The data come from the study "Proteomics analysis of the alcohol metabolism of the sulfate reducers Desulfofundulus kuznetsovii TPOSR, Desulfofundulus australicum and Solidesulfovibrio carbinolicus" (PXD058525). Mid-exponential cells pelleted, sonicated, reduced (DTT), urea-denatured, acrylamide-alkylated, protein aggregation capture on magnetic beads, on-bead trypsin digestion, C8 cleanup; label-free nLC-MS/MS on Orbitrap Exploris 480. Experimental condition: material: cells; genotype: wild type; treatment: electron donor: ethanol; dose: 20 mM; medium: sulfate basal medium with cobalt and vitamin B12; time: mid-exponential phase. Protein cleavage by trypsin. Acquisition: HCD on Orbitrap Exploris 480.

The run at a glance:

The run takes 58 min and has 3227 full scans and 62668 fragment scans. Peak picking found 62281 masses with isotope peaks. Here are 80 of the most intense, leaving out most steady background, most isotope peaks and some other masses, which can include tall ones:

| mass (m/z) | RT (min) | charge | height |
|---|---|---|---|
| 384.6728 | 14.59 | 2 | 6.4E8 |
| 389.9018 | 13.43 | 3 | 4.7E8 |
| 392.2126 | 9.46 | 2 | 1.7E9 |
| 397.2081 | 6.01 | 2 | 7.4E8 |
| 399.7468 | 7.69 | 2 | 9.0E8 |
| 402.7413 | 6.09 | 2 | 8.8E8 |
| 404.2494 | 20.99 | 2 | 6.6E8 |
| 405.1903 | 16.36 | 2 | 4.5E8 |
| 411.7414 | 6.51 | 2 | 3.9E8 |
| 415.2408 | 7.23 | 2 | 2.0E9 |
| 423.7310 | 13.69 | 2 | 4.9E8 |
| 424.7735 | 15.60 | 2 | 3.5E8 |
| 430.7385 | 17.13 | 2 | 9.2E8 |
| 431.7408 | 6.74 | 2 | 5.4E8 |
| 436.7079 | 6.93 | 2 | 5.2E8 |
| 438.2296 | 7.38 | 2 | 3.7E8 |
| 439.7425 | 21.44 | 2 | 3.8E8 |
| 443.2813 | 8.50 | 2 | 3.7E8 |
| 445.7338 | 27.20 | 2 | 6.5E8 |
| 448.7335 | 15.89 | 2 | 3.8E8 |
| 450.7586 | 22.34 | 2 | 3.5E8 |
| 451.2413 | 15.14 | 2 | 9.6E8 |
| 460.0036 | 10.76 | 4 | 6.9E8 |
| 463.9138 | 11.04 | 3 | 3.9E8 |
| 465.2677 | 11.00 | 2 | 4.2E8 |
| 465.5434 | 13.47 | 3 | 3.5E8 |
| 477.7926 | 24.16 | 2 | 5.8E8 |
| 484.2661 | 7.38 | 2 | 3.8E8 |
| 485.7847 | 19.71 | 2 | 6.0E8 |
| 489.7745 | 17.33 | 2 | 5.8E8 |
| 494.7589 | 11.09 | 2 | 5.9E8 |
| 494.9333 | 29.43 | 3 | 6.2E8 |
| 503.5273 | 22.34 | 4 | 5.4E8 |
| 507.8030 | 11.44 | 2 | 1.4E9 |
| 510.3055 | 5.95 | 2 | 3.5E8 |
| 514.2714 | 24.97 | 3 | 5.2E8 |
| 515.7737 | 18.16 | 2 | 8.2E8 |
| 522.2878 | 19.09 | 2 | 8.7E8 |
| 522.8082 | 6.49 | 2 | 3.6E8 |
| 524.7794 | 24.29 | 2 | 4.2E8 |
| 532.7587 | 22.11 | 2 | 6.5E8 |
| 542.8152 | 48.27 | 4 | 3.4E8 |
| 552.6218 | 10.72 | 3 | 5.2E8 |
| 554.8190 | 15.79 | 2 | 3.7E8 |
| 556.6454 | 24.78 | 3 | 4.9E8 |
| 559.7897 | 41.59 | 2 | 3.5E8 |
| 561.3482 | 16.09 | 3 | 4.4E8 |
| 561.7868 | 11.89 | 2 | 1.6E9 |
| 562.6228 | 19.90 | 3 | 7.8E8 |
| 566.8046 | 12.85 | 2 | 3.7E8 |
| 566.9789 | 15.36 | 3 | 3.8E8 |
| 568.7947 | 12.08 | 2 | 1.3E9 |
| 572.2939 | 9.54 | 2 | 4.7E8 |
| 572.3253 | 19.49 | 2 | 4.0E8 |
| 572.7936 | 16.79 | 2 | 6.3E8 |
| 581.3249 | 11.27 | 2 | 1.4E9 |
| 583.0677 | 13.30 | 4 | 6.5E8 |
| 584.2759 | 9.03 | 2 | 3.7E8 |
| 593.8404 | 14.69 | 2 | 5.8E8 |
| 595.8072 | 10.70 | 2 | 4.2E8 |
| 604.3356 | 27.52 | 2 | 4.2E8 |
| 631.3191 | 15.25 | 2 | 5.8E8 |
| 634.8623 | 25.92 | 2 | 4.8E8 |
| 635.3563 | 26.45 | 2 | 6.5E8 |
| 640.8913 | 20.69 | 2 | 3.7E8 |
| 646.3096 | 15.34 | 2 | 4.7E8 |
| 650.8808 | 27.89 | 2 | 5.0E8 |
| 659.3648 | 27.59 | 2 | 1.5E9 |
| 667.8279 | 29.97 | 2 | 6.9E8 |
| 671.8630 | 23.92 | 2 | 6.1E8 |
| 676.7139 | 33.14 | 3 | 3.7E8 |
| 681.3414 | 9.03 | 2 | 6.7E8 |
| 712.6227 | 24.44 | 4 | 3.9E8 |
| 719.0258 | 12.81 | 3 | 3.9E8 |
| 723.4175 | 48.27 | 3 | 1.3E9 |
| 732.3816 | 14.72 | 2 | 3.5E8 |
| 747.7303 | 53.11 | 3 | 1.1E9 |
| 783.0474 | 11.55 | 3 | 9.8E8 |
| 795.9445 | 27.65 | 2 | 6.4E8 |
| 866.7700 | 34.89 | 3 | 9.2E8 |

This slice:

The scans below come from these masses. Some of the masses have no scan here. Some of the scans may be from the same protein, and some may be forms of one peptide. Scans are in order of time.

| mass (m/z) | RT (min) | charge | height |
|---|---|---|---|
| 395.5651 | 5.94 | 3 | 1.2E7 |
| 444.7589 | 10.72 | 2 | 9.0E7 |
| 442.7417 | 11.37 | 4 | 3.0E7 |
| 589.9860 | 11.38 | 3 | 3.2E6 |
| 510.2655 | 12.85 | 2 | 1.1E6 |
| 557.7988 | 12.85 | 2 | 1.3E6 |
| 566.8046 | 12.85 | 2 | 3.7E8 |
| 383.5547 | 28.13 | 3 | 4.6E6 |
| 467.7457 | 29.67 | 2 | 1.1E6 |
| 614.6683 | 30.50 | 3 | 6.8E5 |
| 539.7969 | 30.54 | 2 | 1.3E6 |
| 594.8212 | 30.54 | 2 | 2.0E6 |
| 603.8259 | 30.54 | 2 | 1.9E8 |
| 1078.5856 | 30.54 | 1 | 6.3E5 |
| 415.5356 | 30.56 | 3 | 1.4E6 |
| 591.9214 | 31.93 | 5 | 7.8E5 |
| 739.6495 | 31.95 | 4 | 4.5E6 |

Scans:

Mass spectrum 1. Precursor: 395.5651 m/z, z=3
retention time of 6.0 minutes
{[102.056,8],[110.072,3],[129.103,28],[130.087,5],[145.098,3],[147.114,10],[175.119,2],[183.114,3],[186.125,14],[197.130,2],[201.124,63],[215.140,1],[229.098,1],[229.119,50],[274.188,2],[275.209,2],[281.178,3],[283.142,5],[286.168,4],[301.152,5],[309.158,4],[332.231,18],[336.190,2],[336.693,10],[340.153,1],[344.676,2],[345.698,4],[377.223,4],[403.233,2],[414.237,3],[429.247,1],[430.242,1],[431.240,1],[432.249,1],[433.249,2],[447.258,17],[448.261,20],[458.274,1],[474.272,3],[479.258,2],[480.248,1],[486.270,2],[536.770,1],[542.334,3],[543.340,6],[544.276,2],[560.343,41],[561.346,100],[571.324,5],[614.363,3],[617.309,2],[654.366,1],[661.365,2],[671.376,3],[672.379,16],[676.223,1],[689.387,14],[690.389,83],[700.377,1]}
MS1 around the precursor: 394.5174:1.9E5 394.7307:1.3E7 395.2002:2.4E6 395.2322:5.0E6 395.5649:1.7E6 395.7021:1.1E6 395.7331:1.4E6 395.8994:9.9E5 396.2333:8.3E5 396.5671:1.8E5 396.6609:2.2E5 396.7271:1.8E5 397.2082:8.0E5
First choice: VRTEKPAEVR
Match probability: 90%
Protein: Large ribosomal subunit protein uL16 (rplP, A0A4P6HNT5, Solidesulfovibrio carbinolicus)
What each peak is:
102.056: immonium E
175.119: y1
229.119: y4-NH3^2
274.188: y2
286.168: y5^2
403.233: y3
458.274: a4
474.272: y4
486.270: b4
571.324: y5
614.363: b5
Likely interfering peptide: VEIDGKK, charge 2, m/z 394.73; its peaks: y1 147.114, y2 275.209, y3 332.231, y4 447.258, y5 560.343, y6 689.387

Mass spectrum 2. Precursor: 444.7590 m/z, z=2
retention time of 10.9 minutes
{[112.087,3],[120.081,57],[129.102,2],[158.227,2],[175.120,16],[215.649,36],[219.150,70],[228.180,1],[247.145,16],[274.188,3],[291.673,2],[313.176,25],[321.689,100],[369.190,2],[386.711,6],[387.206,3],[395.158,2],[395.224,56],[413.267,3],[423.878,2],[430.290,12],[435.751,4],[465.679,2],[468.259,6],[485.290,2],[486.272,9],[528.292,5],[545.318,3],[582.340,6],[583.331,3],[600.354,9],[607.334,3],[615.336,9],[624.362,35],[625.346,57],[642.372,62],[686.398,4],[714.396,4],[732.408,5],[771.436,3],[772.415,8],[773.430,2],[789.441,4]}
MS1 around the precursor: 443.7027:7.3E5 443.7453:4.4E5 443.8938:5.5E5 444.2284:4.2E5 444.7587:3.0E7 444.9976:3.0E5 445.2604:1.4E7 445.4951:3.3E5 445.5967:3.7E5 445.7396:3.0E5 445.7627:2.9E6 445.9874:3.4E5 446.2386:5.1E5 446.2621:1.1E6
First choice: VFPDRVR
Match probability: 99%
Protein: Large ribosomal subunit protein uL16 (rplP, A0A4P6HNT5, Solidesulfovibrio carbinolicus)
What each peak is:
112.087: immonium R-NH3
120.081: immonium F
175.120: y1
219.150: a2
247.145: b2
274.188: y2
313.176: y5-NH3^2
321.689: y5^2
369.190: int(PDR)
386.711: y6-NH3^2
395.224: y6^2
413.267: y3-NH3
430.290: y3
435.751: prec-H2O^2
468.259: int(PDRV)
528.292: y4-NH3
545.318: y4
624.362: y5-H2O
625.346: y5-NH3
642.372: y5
686.398: a6
714.396: b6
771.436: y6-H2O
772.415: y6-NH3
789.441: y6

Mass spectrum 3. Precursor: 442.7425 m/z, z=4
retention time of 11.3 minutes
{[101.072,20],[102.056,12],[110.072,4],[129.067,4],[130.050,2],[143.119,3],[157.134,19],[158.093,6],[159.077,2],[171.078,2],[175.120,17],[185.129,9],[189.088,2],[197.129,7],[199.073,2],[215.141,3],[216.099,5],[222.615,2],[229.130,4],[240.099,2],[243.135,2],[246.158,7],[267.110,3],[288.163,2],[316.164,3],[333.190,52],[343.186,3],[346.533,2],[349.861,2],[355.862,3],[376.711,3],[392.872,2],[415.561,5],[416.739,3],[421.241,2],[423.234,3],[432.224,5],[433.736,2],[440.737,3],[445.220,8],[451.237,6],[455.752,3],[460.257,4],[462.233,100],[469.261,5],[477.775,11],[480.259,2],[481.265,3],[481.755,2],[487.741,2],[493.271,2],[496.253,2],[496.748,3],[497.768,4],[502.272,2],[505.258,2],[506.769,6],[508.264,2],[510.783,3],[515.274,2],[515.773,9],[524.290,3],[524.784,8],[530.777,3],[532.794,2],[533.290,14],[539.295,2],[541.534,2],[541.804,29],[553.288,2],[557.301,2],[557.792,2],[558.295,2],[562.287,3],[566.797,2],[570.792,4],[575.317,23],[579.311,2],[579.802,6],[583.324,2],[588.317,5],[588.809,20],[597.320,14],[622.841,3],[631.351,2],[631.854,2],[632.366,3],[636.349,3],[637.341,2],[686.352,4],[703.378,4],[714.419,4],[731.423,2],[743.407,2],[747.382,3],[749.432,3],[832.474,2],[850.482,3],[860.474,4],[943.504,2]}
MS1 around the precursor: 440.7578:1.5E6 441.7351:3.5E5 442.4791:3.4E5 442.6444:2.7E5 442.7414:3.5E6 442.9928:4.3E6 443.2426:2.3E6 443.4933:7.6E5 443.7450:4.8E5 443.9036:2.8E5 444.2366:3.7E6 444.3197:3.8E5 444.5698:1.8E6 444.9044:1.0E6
First choice: ALEHGKLTSQQIESAR
Match probability: 99%
Protein: Large ribosomal subunit protein uL16 (rplP, A0A4P6HNT5, Solidesulfovibrio carbinolicus)
What each peak is:
101.072: immonium Q
102.056: immonium E
110.072: immonium H
157.134: a2
158.093: y1-NH3
159.077: int(SA)
171.078: int(TS-H2O)
175.120: y1
185.129: b2
189.088: int(TS)
197.129: int(LT-H2O)
215.141: int(LT)
216.099: int(SQ)
222.615: y4-H2O^2
229.130: y2-NH3
243.135: int(LE)
246.158: y2
267.110: int(EH)
288.163: y5^2
316.164: y3-NH3
333.190: y3
343.186: y6-H2O^2
355.862: b10^3
416.739: b8-H2O^2
423.234: a4
451.237: b4
460.257: b9-H2O^2
462.233: y4
469.261: b9^2
508.264: b14^3
524.290: b10-H2O^2
533.290: b10^2
558.295: y5-NH3
575.317: y5
588.317: b11-H2O^2
588.809: b11-NH3^2
597.320: b11^2
636.349: b6
686.352: y6-NH3
703.378: y6
731.423: b7-H2O
749.432: b7
832.474: b8-H2O
850.482: b8

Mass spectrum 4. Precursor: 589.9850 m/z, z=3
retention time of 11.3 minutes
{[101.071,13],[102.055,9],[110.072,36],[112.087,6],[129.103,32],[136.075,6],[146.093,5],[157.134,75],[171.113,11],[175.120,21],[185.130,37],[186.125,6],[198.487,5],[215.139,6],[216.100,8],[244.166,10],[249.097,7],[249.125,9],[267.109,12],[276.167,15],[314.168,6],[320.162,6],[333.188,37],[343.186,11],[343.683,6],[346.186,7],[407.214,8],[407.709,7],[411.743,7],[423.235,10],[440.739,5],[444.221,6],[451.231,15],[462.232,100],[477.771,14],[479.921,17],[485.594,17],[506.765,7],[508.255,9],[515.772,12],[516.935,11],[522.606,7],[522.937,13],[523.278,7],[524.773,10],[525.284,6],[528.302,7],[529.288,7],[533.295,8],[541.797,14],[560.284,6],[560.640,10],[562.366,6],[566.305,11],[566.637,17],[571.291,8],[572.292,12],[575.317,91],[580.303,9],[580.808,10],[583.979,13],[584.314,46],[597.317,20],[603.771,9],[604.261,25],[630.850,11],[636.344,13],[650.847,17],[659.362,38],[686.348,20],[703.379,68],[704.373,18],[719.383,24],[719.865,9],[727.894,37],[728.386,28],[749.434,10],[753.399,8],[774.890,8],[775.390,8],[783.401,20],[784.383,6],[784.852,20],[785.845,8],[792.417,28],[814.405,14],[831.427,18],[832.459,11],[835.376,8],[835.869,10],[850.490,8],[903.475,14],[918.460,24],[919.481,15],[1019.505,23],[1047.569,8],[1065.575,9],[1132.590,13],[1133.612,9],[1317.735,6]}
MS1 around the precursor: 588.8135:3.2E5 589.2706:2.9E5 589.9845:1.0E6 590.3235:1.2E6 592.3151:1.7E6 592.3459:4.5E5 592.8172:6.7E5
Same neutral mass as scan 3, in a different charge state and at about the same time. The peaks in common include scan 3's b8, b10^2, b11^2, y1, y3, y4, y5 and y6.
First choice: ALEHGKLTSQQIESAR
Match probability: 99%
Protein: Large ribosomal subunit protein uL16 (rplP, A0A4P6HNT5, Solidesulfovibrio carbinolicus)
What each peak is:
101.071: immonium Q
102.055: immonium E
110.072: immonium H
112.087: immonium R-NH3
157.134: a2
175.120: y1
185.130: b2
186.125: int(GK)
215.139: int(LT)
216.100: int(SQ)
267.109: int(EH)
314.168: b3
333.188: y3
343.186: y6-H2O^2
343.683: y6-NH3^2
407.214: y7-H2O^2
407.709: y7-NH3^2
423.235: a4
444.221: y4-H2O
451.231: b4
462.232: y4
485.594: y13^3
508.255: b5
524.773: b10-NH3^2
533.295: b10^2
566.305: y15^3
566.637: y15^3 M+1
575.317: y5
583.979: prec-H2O^3
584.314: prec-NH3^3
597.317: b11^2
630.850: y11^2
636.344: b6
650.847: y12-NH3^2
659.362: y12^2
686.348: y6-NH3
703.379: y6
719.383: y13-NH3^2
727.894: y13^2
749.434: b7
783.401: y14-H2O^2
792.417: y14^2
814.405: y7-NH3
831.427: y7
832.459: b8-H2O
850.490: b8
918.460: y8
1019.505: y9
1047.569: b10-H2O
1065.575: b10
1132.590: y10
1317.735: y12

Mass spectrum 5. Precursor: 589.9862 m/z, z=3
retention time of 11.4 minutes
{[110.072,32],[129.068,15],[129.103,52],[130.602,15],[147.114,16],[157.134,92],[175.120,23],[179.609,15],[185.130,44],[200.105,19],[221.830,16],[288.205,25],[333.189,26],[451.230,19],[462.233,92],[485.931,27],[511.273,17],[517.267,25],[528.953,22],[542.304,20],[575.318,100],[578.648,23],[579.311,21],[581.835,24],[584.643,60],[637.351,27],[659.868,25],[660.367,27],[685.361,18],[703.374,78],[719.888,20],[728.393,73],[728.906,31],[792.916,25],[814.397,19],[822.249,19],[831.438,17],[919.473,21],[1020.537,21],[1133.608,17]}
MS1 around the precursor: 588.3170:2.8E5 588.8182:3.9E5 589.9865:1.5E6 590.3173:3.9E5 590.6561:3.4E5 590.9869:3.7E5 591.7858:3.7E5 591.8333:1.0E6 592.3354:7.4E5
Same precursor as scan 4 and at about the same time. Recurring here: scan 4's b2, b4, y1, y3, y4, y5, y6 and y7.
First choice: ALEHGKLTSQQIESAR
Match probability: 99%
Protein: Large ribosomal subunit protein uL16 (rplP, A0A4P6HNT5, Solidesulfovibrio carbinolicus)
What each peak is:
110.072: immonium H
157.134: a2
175.120: y1
185.130: b2
333.189: y3
451.230: b4
462.233: y4
575.318: y5
685.361: y6-H2O
703.374: y6
831.438: y7

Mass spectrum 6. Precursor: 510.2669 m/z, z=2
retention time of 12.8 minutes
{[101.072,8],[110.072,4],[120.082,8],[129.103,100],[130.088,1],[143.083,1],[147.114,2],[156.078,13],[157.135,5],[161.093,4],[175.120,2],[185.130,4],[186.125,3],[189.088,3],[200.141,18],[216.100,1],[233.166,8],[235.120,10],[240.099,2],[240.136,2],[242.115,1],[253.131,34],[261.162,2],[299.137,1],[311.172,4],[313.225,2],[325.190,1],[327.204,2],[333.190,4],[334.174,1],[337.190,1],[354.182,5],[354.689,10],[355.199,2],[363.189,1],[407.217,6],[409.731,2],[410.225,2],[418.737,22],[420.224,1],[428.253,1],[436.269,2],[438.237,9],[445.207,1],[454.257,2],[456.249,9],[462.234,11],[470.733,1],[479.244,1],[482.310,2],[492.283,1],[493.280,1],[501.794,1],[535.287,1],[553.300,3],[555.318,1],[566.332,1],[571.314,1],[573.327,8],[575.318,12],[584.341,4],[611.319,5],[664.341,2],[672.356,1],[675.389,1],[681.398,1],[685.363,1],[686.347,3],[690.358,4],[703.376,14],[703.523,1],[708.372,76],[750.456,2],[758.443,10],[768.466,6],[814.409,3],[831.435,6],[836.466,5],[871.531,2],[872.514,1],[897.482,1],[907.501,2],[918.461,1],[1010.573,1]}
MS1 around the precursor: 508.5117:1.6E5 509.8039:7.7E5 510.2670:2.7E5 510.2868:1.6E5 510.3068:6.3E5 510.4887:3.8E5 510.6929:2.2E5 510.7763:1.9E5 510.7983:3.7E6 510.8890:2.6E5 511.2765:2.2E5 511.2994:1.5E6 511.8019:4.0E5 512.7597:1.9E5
Against scan 4, the neutral mass is about 748.41 Da lighter. Shared peaks include scan 4's y1, y3, y4, y5, y6, y7 and y8.
First choice: TSQQIESAR
Match probability: 90%
Protein: Large ribosomal subunit protein uL16 (rplP, A0A4P6HNT5, Solidesulfovibrio carbinolicus)
What each peak is:
101.072: immonium Q
161.093: a2
175.120: y1
189.088: b2
299.137: b3-H2O
333.190: y3
407.217: y7-H2O^2
445.207: b4
462.234: y4
575.318: y5
685.363: y6-H2O
686.347: y6-NH3
703.376: y6
814.409: y7-NH3
831.435: y7
918.461: y8

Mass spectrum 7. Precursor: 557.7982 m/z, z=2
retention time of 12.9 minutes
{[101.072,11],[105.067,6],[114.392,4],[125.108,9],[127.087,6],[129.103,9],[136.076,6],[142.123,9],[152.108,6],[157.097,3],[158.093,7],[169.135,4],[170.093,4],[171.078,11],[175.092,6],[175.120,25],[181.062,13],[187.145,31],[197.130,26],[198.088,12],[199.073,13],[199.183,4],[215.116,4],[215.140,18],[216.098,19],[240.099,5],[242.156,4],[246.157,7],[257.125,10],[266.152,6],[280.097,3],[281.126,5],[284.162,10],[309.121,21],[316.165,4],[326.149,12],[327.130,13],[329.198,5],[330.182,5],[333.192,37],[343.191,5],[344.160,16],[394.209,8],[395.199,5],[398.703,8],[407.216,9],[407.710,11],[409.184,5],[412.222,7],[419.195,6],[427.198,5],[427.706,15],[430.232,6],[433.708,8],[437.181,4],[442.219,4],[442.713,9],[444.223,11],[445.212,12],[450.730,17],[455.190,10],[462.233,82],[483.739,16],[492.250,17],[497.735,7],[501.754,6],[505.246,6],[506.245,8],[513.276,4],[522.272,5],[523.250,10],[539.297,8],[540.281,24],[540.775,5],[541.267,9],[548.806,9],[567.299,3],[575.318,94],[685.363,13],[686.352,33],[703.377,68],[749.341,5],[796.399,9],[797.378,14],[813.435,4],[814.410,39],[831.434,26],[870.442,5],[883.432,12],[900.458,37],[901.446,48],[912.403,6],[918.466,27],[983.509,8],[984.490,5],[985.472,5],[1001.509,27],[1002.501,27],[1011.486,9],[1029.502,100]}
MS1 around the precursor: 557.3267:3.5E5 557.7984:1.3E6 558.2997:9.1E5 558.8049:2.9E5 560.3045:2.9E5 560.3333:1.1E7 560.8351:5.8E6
Relative to scan 6, the neutral mass is about 95.06 Da heavier. The two peak together, so the shorter may have broken off the longer in the ion source. Shared peaks include that scan's y1, y3, y4, y5, y6 and y7. Shifted by that mass: scan 6's b4 to 540.281 (b5 here).
First choice: LTS[Dehydrated]QQIESAR
Match probability: 90%
Protein: Large ribosomal subunit protein uL16 (rplP, A0A4P6HNT5, Solidesulfovibrio carbinolicus)
What each peak is:
101.072: immonium Q
158.093: y1-NH3
170.093: int(S[Dehydrated]Q-CO)
171.078: int(TS[Dehydrated])
175.120: y1
187.145: a2
197.130: b2-H2O
198.088: int(S[Dehydrated]Q)
215.140: b2
246.157: y2
257.125: int(QQ)
266.152: b3-H2O
284.162: b3
316.165: y3-NH3
326.149: int(S[Dehydrated]QQ)
333.192: y3
343.191: y6-H2O^2
394.209: b4-H2O
395.199: b4-NH3
407.216: y7-H2O^2
407.710: y7-NH3^2
412.222: b4
427.198: int(TS[Dehydrated]QQ)
442.219: y8-NH3^2
444.223: y4-H2O
450.730: y8^2
462.233: y4
492.250: y9-H2O^2
522.272: b5-H2O
523.250: b5-NH3
540.281: b5
575.318: y5
685.363: y6-H2O
686.352: y6-NH3
703.377: y6
814.410: y7-NH3
831.434: y7
883.432: y8-NH3
900.458: y8
1001.509: y9

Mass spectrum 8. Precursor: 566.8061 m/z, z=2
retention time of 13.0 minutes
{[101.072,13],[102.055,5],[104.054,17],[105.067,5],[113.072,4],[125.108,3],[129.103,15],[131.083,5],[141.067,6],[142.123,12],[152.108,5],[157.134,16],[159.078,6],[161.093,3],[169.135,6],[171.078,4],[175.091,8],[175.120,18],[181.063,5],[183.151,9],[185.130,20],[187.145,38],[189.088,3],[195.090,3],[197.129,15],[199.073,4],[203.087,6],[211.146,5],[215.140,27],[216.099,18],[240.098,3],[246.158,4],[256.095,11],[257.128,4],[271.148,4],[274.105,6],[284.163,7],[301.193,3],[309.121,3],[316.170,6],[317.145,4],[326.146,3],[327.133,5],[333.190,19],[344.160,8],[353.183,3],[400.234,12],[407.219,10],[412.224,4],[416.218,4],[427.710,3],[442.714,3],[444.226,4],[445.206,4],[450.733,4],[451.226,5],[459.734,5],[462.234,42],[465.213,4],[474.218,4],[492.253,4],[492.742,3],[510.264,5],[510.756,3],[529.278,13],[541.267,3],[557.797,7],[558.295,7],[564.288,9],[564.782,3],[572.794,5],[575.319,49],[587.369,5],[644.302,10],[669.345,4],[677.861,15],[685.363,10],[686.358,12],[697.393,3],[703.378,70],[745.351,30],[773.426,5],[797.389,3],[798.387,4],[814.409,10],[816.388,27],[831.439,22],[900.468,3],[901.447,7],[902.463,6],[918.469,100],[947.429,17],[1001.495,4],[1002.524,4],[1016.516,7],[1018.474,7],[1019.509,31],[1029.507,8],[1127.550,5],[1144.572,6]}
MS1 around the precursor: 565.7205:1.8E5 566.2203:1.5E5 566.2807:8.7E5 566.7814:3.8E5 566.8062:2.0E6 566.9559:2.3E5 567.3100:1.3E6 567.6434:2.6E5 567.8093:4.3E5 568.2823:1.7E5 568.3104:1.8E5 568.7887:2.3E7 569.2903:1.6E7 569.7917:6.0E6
Relative to scan 7, this peptide measures about 18.02 Da heavier. Recurring here: that scan's b2, y1, y2, y3, y4, y5, y6 and y7. Moved by the same mass, divided by the ion's charge: that scan's b5 to 558.295, y8 to 918.469, y8^2 to 459.734.
First choice: LTSQQIESAR
Match probability: 99%
Protein: Large ribosomal subunit protein uL16 (rplP, A0A4P6HNT5, Solidesulfovibrio carbinolicus)
What each peak is:
101.072: immonium Q
102.055: immonium E
131.083: int(SA-CO)
141.067: int(SA-H2O)
159.078: int(SA)
161.093: int(TS-CO)
171.078: int(TS-H2O)
175.120: y1
187.145: a2
189.088: int(TS)
197.129: b2-H2O
215.140: b2
216.099: int(SQ)
246.158: y2
257.128: int(QQ)
284.163: b3-H2O
317.145: int(TSQ)
326.146: int(SQQ-H2O)
333.190: y3
344.160: int(SQQ)
407.219: y7-H2O^2
412.224: b4-H2O
416.218: y7^2
444.226: y4-H2O
445.206: y4-NH3
450.733: y8-H2O^2
451.226: y8-NH3^2
459.734: y8^2
462.234: y4
510.264: y9^2
541.267: b5-NH3
557.797: prec-H2O^2
558.295: b5
575.319: y5
685.363: y6-H2O
686.358: y6-NH3
703.378: y6
814.409: y7-NH3
831.439: y7
900.468: y8-H2O
901.447: y8-NH3
918.469: y8
Likely interfering peptide: LAMATDEPQR, charge 2, m/z 566.28; its peaks: b2 185.130, b3 316.170, y3 400.234, y4 529.278, y5 644.302, y6 745.351, y7 816.388, y8 947.429, y9 1018.474

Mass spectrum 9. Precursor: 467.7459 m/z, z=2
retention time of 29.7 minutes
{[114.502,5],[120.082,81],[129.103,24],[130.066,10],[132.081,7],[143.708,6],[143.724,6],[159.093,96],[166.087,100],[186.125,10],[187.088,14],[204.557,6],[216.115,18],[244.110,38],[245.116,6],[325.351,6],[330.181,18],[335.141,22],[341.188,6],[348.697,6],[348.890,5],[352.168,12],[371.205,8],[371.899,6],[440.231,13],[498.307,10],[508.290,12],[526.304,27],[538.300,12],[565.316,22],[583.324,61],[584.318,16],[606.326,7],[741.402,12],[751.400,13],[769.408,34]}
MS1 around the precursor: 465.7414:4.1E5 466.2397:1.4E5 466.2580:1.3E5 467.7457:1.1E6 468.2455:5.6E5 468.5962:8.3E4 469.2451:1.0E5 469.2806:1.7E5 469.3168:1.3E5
First choice: GKGSPVGWF
Match probability: 99%
Protein: Large ribosomal subunit protein uL16 (rplP, A0A4P6HNT5, Solidesulfovibrio carbinolicus)
What each peak is:
120.082: immonium F
159.093: immonium W
166.087: y1
186.125: b2
216.115: int(GW-CO)
244.110: int(GW)
330.181: b4
352.168: y2
440.231: int(PVGW)
498.307: a6
508.290: b6-H2O
526.304: b6
565.316: b7-H2O
583.324: b7
751.400: b8-H2O
769.408: b8

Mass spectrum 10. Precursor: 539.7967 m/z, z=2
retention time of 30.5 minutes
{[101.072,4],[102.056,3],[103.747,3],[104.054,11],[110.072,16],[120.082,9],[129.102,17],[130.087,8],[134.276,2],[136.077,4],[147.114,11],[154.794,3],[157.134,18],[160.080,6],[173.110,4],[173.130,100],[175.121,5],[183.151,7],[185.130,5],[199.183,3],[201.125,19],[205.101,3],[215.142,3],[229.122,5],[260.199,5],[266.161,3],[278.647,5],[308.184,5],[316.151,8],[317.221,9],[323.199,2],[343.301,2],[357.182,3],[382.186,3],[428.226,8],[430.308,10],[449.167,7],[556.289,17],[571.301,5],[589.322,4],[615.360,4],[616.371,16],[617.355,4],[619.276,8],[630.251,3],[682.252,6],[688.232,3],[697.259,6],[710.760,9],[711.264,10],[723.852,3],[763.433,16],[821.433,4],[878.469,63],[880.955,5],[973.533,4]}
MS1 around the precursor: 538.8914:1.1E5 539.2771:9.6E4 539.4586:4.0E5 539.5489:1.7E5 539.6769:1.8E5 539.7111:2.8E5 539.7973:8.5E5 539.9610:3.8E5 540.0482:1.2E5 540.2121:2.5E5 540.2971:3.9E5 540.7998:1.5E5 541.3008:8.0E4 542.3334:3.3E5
First choice: SIDFGEIGIK
Match probability: 99%
Protein: Large ribosomal subunit protein uL16 (rplP, A0A4P6HNT5, Solidesulfovibrio carbinolicus)
What each peak is:
102.056: immonium E
120.082: immonium F
129.102: y1-H2O
130.087: y1-NH3
147.114: y1
173.130: a2
201.125: b2
229.122: int(ID)
260.199: y2
316.151: b3
317.221: y3
357.182: int(GEIG)
430.308: y4
449.167: int(DFGE)
616.371: y6
763.433: y7
878.469: y8

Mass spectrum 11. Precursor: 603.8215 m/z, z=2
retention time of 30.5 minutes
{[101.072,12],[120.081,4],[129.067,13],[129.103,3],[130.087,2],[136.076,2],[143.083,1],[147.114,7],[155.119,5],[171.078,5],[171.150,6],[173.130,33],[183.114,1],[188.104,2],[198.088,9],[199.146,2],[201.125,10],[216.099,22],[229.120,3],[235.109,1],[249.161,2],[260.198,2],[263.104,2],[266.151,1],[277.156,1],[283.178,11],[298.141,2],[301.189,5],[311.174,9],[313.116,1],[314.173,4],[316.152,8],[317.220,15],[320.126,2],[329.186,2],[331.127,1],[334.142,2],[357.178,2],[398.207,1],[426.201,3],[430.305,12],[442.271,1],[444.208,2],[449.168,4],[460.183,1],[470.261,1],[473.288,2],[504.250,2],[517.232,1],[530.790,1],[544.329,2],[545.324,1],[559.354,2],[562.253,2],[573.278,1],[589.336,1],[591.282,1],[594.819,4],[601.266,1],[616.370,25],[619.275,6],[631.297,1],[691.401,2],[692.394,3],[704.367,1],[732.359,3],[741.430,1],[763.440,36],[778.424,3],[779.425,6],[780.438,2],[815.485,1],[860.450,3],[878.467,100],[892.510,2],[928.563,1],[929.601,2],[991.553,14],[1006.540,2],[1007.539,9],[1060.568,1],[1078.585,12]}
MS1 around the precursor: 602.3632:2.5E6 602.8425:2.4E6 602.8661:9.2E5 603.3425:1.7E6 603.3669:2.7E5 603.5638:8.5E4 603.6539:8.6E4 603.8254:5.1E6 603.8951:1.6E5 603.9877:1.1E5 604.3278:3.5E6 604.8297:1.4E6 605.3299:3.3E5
Against scan 10, the neutral mass is about 128.05 Da heavier. The two peak together, so the shorter may have broken off the longer in the ion source. The peaks in common include scan 10's y1, y2, y3, y4, y6, y7 and y8. Shifted by that mass: scan 10's b3 to 444.208 (b5 here).
First choice: GASIDFGEIGIK
Match probability: 90%
Protein: Large ribosomal subunit protein uL16 (rplP, A0A4P6HNT5, Solidesulfovibrio carbinolicus)
What each peak is:
101.072: a2
120.081: immonium F
129.067: b2
129.103: y1-H2O
130.087: y1-NH3
147.114: y1
173.130: int(SI-CO)
183.114: int(SI-H2O)
188.104: a3
198.088: b3-H2O
201.125: int(SI)
216.099: b3
229.120: int(ID)
235.109: int(DF-CO)
260.198: y2
263.104: int(DF)
298.141: int(SID-H2O)
301.189: a4
311.174: b4-H2O
316.152: int(SID)
317.220: y3
320.126: int(DFG)
329.186: b4
334.142: int(FGE)
357.178: int(GEIG)
426.201: b5-H2O
430.305: y4
444.208: b5
449.168: int(DFGE)
530.790: y10-H2O^2
559.354: y5
591.282: b6
594.819: prec-H2O^2
616.370: y6
763.440: y7
860.450: y8-H2O
878.467: y8
991.553: y9
1060.568: y10-H2O
1078.585: y10
Likely interfering peptide: VVDLSFAGGLAR, charge 2, m/z 602.84; its peaks: b2 199.146, b3 314.173, y5 473.288, y8 778.424, y10 1006.540

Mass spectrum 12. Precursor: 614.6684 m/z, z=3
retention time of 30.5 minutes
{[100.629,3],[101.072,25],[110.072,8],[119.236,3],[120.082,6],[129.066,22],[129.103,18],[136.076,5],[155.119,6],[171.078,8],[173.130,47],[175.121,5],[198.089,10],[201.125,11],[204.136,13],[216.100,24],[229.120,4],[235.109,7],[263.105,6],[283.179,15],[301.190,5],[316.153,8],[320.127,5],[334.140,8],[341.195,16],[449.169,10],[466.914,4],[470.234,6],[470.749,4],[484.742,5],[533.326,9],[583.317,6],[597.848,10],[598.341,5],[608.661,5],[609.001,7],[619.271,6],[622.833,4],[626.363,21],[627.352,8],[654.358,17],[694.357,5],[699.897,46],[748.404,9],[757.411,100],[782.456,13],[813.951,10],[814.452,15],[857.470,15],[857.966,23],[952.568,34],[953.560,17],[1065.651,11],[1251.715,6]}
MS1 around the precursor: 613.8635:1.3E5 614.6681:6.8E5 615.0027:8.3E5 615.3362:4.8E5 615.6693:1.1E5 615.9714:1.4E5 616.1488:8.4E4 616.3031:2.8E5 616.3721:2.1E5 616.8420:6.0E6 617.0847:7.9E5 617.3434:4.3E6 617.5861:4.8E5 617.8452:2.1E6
Against scan 11, the neutral mass is about 635.35 Da heavier. Shared peaks include scan 11's b2 and b3. Shifted by that mass: scan 11's y1 to 782.456 (y7 here), y3 to 952.568 (y9 here), y4 to 1065.651 (y10 here), y6 to 1251.715 (y12 here).
First choice: GASIDFGEIGIKALEHGK
Match probability: 99%
Protein: Large ribosomal subunit protein uL16 (rplP, A0A4P6HNT5, Solidesulfovibrio carbinolicus)
What each peak is:
101.072: a2
110.072: immonium H
120.082: immonium F
129.066: b2
129.103: y1-H2O
173.130: int(SI-CO)
198.089: b3-H2O
201.125: int(SI)
204.136: y2
216.100: b3
229.120: int(ID)
235.109: int(DF-CO)
263.105: int(DF)
316.153: int(SID)
320.127: int(DFG)
334.140: int(FGE)
341.195: y3
449.169: int(DFGE)
470.234: y4
533.326: y10^2
583.317: y5
597.848: y11^2
608.661: prec-H2O^3
609.001: prec-NH3^3
626.363: y12^2
654.358: y6
699.897: y13^2
748.404: y14-H2O^2
757.411: y14^2
782.456: y7
813.951: y15^2
814.452: y15^2 M+1
857.470: y16^2
857.966: y16^2 M+1
952.568: y9
1065.651: y10
1251.715: y12

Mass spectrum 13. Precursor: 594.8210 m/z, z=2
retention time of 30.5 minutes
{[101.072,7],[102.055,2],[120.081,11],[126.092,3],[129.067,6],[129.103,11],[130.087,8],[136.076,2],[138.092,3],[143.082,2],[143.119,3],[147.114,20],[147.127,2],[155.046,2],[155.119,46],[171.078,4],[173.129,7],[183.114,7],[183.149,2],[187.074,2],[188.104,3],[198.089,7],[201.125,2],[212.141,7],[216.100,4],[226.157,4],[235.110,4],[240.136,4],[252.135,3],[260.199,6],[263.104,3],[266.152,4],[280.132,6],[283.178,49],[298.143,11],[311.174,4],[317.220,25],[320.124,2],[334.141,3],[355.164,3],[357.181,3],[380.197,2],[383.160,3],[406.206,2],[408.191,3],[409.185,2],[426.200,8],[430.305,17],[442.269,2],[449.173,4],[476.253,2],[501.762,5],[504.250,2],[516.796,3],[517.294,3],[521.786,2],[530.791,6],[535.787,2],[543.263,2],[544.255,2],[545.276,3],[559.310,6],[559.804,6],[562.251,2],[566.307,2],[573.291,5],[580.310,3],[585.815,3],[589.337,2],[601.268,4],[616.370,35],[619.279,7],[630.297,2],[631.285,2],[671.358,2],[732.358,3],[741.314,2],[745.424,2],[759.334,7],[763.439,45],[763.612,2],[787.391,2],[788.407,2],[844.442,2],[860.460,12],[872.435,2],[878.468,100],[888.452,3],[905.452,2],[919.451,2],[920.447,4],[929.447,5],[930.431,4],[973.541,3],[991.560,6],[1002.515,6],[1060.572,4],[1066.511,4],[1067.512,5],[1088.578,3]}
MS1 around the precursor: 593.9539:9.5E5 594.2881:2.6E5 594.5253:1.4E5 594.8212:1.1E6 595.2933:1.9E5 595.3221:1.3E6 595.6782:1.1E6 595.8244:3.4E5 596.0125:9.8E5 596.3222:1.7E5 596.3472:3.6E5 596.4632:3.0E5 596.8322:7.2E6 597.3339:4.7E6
Against scan 11, the neutral mass is about 18.00 Da lighter. Shared peaks include that scan's y1, y2, y3, y4, y6, y7, y8 and y9. Shifted by that mass: that scan's b5 to 426.200, y10 to 1060.572.
First choice: GAS[Dehydrated]IDFGEIGIK
Match probability: 60%
Competing matches: GASID[Dehydrated]FGEIGIK - 25%
Protein: Large ribosomal subunit protein uL16 (rplP, A0A4P6HNT5, Solidesulfovibrio carbinolicus)
What each peak is for the leading candidate:
101.072: a2
102.055: immonium E
120.081: immonium F
129.067: b2
129.103: y1-H2O
130.087: y1-NH3
147.114: y1
155.119: int(S[Dehydrated]I-CO)
183.114: int(S[Dehydrated]I)
187.074: int(GE)
198.089: b3
235.110: int(DF-CO)
260.199: y2
263.104: int(DF)
280.132: int(S[Dehydrated]ID-H2O)
283.178: a4
298.143: int(S[Dehydrated]ID)
311.174: b4
317.220: y3
320.124: int(DFG)
334.141: int(FGE)
357.181: int(GEIG)
408.191: b5-H2O
426.200: b5
430.305: y4
449.173: int(DFGE)
521.786: y10-H2O^2
530.791: y10^2
566.307: y11^2
585.815: prec-H2O^2
616.370: y6
630.297: b7
745.424: y7-H2O
759.334: b8
763.439: y7
860.460: y8-H2O
878.468: y8
929.447: b10
973.541: y9-H2O
991.560: y9
1060.572: y10

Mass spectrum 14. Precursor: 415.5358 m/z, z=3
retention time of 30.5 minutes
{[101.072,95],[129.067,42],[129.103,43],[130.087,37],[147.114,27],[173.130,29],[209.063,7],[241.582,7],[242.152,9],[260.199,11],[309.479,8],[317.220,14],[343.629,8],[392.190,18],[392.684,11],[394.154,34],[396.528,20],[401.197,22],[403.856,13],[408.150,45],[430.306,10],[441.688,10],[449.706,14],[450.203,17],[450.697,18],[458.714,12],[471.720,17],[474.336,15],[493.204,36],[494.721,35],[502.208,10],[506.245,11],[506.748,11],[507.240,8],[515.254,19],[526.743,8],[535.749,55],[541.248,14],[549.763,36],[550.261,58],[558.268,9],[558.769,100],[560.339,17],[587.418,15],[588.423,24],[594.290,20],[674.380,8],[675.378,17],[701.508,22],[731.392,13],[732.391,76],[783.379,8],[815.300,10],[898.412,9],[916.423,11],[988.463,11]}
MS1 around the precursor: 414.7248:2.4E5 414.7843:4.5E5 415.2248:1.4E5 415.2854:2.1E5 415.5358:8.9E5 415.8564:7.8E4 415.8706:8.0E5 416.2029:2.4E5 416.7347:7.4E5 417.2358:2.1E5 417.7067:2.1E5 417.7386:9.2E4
Against scan 11, this peptide measures about 37.96 Da heavier. The peaks in common include scan 11's b2, y1, y2, y3 and y4. Shifted by that mass: that scan's y8 to 916.423.
First choice: GASIDFGEIGIK plus a calcium ion in place of two protons (+37.947 Da), site not determined
Match probability: 90%
Protein: Large ribosomal subunit protein uL16 (rplP, A0A4P6HNT5, Solidesulfovibrio carbinolicus)
What each peak is:
101.072: a2
129.067: b2
129.103: y1-H2O
130.087: y1-NH3
147.114: y1
260.199: y2
317.220: y3
396.528: y11^3
430.306: y4
449.706: y8-H2O^2
450.203: y8-NH3^2
458.714: y8^2
506.245: y9-H2O^2
506.748: y9-NH3^2
515.254: y9^2
549.763: y10-H2O^2
550.261: y10-NH3^2
558.769: y10^2
594.290: y11^2
815.300: b8
898.412: y8-H2O
916.423: y8

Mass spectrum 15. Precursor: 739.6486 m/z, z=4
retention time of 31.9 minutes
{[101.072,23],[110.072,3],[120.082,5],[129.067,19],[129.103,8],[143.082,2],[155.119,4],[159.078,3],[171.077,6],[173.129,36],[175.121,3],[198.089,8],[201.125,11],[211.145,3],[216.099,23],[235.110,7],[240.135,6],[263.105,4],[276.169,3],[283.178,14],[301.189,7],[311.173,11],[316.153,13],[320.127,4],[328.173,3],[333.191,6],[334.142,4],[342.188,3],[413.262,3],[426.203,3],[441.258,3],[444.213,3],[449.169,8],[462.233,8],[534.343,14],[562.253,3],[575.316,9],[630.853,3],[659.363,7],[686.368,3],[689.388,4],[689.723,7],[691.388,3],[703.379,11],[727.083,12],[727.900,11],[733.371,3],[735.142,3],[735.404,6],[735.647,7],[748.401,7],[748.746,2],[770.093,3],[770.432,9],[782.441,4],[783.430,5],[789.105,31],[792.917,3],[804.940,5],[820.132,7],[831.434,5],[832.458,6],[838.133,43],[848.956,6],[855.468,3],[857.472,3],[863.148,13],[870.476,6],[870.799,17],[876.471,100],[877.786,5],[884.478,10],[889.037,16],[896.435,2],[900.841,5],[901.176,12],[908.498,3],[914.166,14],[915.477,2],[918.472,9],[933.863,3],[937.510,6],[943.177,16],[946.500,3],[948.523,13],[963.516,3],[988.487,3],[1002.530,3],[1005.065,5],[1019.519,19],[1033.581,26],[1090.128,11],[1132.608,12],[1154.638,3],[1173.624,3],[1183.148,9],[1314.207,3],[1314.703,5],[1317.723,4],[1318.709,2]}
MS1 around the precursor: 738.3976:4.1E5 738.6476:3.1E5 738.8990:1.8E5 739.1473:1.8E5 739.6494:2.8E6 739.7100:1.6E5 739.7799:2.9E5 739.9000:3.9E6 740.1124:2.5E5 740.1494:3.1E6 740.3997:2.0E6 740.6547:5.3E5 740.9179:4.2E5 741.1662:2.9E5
Relative to scan 12, the neutral mass is about 1113.58 Da heavier. Recurring here: that scan's b2 and b3. Shifted by that mass, divided by the ion's charge: that scan's y2 to 1317.723 (y12 here), y10^2 to 1090.128 (y20^2 here), y11^2 to 1154.638 (y21^2 here), y12^2 to 1183.148 (y22^2 here), y14^2 to 1314.207 (y24^2 here).
First choice: GASIDFGEIGIKALEHGKLTSQQIESAR
Match probability: 99%
Protein: Large ribosomal subunit protein uL16 (rplP, A0A4P6HNT5, Solidesulfovibrio carbinolicus)
What each peak is:
101.072: a2
110.072: immonium H
120.082: immonium F
129.067: b2
159.078: int(AS)
173.129: int(SI-CO)
175.121: y1
198.089: b3-H2O
201.125: int(SI)
216.099: b3
235.110: int(DF-CO)
263.105: int(DF)
311.173: b4-H2O
316.153: int(SID)
320.127: int(DFG)
333.191: y3
334.142: int(FGE)
426.203: b5-H2O
444.213: b5
449.169: int(DFGE)
462.233: y4
575.316: y5
630.853: y11^2
659.363: y12^2
689.388: y19^3
689.723: y19^3 M+1
703.379: y6
727.083: y20^3
727.900: y13^2
735.142: prec-H2O^4
770.093: y21^3
789.105: y22^3
831.434: y7
838.133: y23^3
848.956: y15^2
876.471: y24^3
884.478: y16^2
914.166: y25^3
918.472: y8
943.177: y26^3
948.523: y17^2
1005.065: y18^2
1019.519: y9
1033.581: y19^2
1090.128: y20^2
1132.608: y10
1154.638: y21^2
1183.148: y22^2
1314.207: y24^2
1314.703: y24^2 M+1
1317.723: y12

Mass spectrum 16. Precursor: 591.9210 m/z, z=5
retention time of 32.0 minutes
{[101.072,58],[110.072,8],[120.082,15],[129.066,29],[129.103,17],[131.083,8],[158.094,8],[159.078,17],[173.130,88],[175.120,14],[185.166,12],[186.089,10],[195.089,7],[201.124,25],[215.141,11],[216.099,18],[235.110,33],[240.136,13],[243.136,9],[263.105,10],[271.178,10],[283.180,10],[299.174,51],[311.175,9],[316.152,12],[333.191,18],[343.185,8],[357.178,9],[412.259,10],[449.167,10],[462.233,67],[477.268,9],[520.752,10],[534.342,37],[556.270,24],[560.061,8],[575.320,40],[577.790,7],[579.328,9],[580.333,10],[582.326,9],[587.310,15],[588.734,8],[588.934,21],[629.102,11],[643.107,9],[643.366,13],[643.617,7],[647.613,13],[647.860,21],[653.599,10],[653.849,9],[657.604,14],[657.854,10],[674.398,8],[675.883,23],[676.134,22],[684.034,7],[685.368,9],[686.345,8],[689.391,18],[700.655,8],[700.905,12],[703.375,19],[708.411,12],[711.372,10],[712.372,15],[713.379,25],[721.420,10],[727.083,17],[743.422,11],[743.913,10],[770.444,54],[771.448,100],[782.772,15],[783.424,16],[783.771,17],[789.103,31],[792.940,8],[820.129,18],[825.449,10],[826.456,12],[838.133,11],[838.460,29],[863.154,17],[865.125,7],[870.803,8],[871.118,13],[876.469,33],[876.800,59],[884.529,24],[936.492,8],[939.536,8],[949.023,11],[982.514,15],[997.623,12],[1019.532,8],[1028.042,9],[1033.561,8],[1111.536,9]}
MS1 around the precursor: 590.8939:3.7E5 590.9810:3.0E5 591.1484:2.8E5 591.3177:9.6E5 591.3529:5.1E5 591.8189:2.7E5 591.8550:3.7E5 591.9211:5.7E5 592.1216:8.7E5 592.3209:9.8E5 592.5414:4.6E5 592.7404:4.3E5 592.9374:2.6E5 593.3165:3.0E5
Same neutral mass as scan 15, at another charge and at about the same time. Recurring here: that scan's y4, y5, y6, y19^3, y20^3, y22^3, y23^3 and y24^3.
First choice: GASIDFGEIGIKALEHGKLTSQQIESAR
Match probability: 90%
Protein: Large ribosomal subunit protein uL16 (rplP, A0A4P6HNT5, Solidesulfovibrio carbinolicus)
What each peak is:
101.072: a2
110.072: immonium H
120.082: immonium F
129.066: b2
158.094: y1-NH3
175.120: y1
216.099: b3
311.175: b4-H2O
316.152: int(SID)
333.191: y3
343.185: y6-H2O^2
357.178: int(GEIG)
449.167: int(DFGE)
462.233: y4
575.320: y5
685.368: y6-H2O
686.345: y6-NH3
689.391: y19^3
703.375: y6
727.083: y20^3
789.103: y22^3
838.133: y23^3
876.469: y24^3
876.800: y24^3 M+1

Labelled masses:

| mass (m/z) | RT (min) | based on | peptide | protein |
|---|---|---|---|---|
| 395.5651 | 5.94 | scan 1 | VRTEKPAEVR | rplP |
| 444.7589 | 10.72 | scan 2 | VFPDRVR | rplP |
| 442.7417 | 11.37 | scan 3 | ALEHGKLTSQQIESAR | rplP |
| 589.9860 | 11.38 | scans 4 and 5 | ALEHGKLTSQQIESAR | rplP |
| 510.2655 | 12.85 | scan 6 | TSQQIESAR | rplP |
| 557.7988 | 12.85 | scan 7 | LTS[Dehydrated]QQIESAR | rplP |
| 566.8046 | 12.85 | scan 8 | LTSQQIESAR | rplP |
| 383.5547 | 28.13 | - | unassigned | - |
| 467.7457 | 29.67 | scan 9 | GKGSPVGWF | rplP |
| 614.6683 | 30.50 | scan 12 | GASIDFGEIGIKALEHGK | rplP |
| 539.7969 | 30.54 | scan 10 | SIDFGEIGIK | rplP |
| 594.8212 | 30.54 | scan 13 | GAS[Dehydrated]IDFGEIGIK (site uncertain) | rplP |
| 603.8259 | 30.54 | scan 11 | GASIDFGEIGIK | rplP |
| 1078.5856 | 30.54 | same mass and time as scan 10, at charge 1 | SIDFGEIGIK | rplP |
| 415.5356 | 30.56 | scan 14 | GASIDFGEIGIK plus a calcium ion in place of two protons (+37.947 Da), site not determined | rplP |
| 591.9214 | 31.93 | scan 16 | GASIDFGEIGIKALEHGKLTSQQIESAR | rplP |
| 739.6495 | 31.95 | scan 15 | GASIDFGEIGIKALEHGKLTSQQIESAR | rplP |

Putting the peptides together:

- Scans 1, 2, 3, 4, 5, 6, 7, 8, 9, 10, 11, 12, 13, 14, 15 and 16: 10 peptides of Large ribosomal subunit protein uL16 (rplP, A0A4P6HNT5, Solidesulfovibrio carbinolicus). These scans cover residues 24-51, 68-82 and 86-94 of its 137 residues.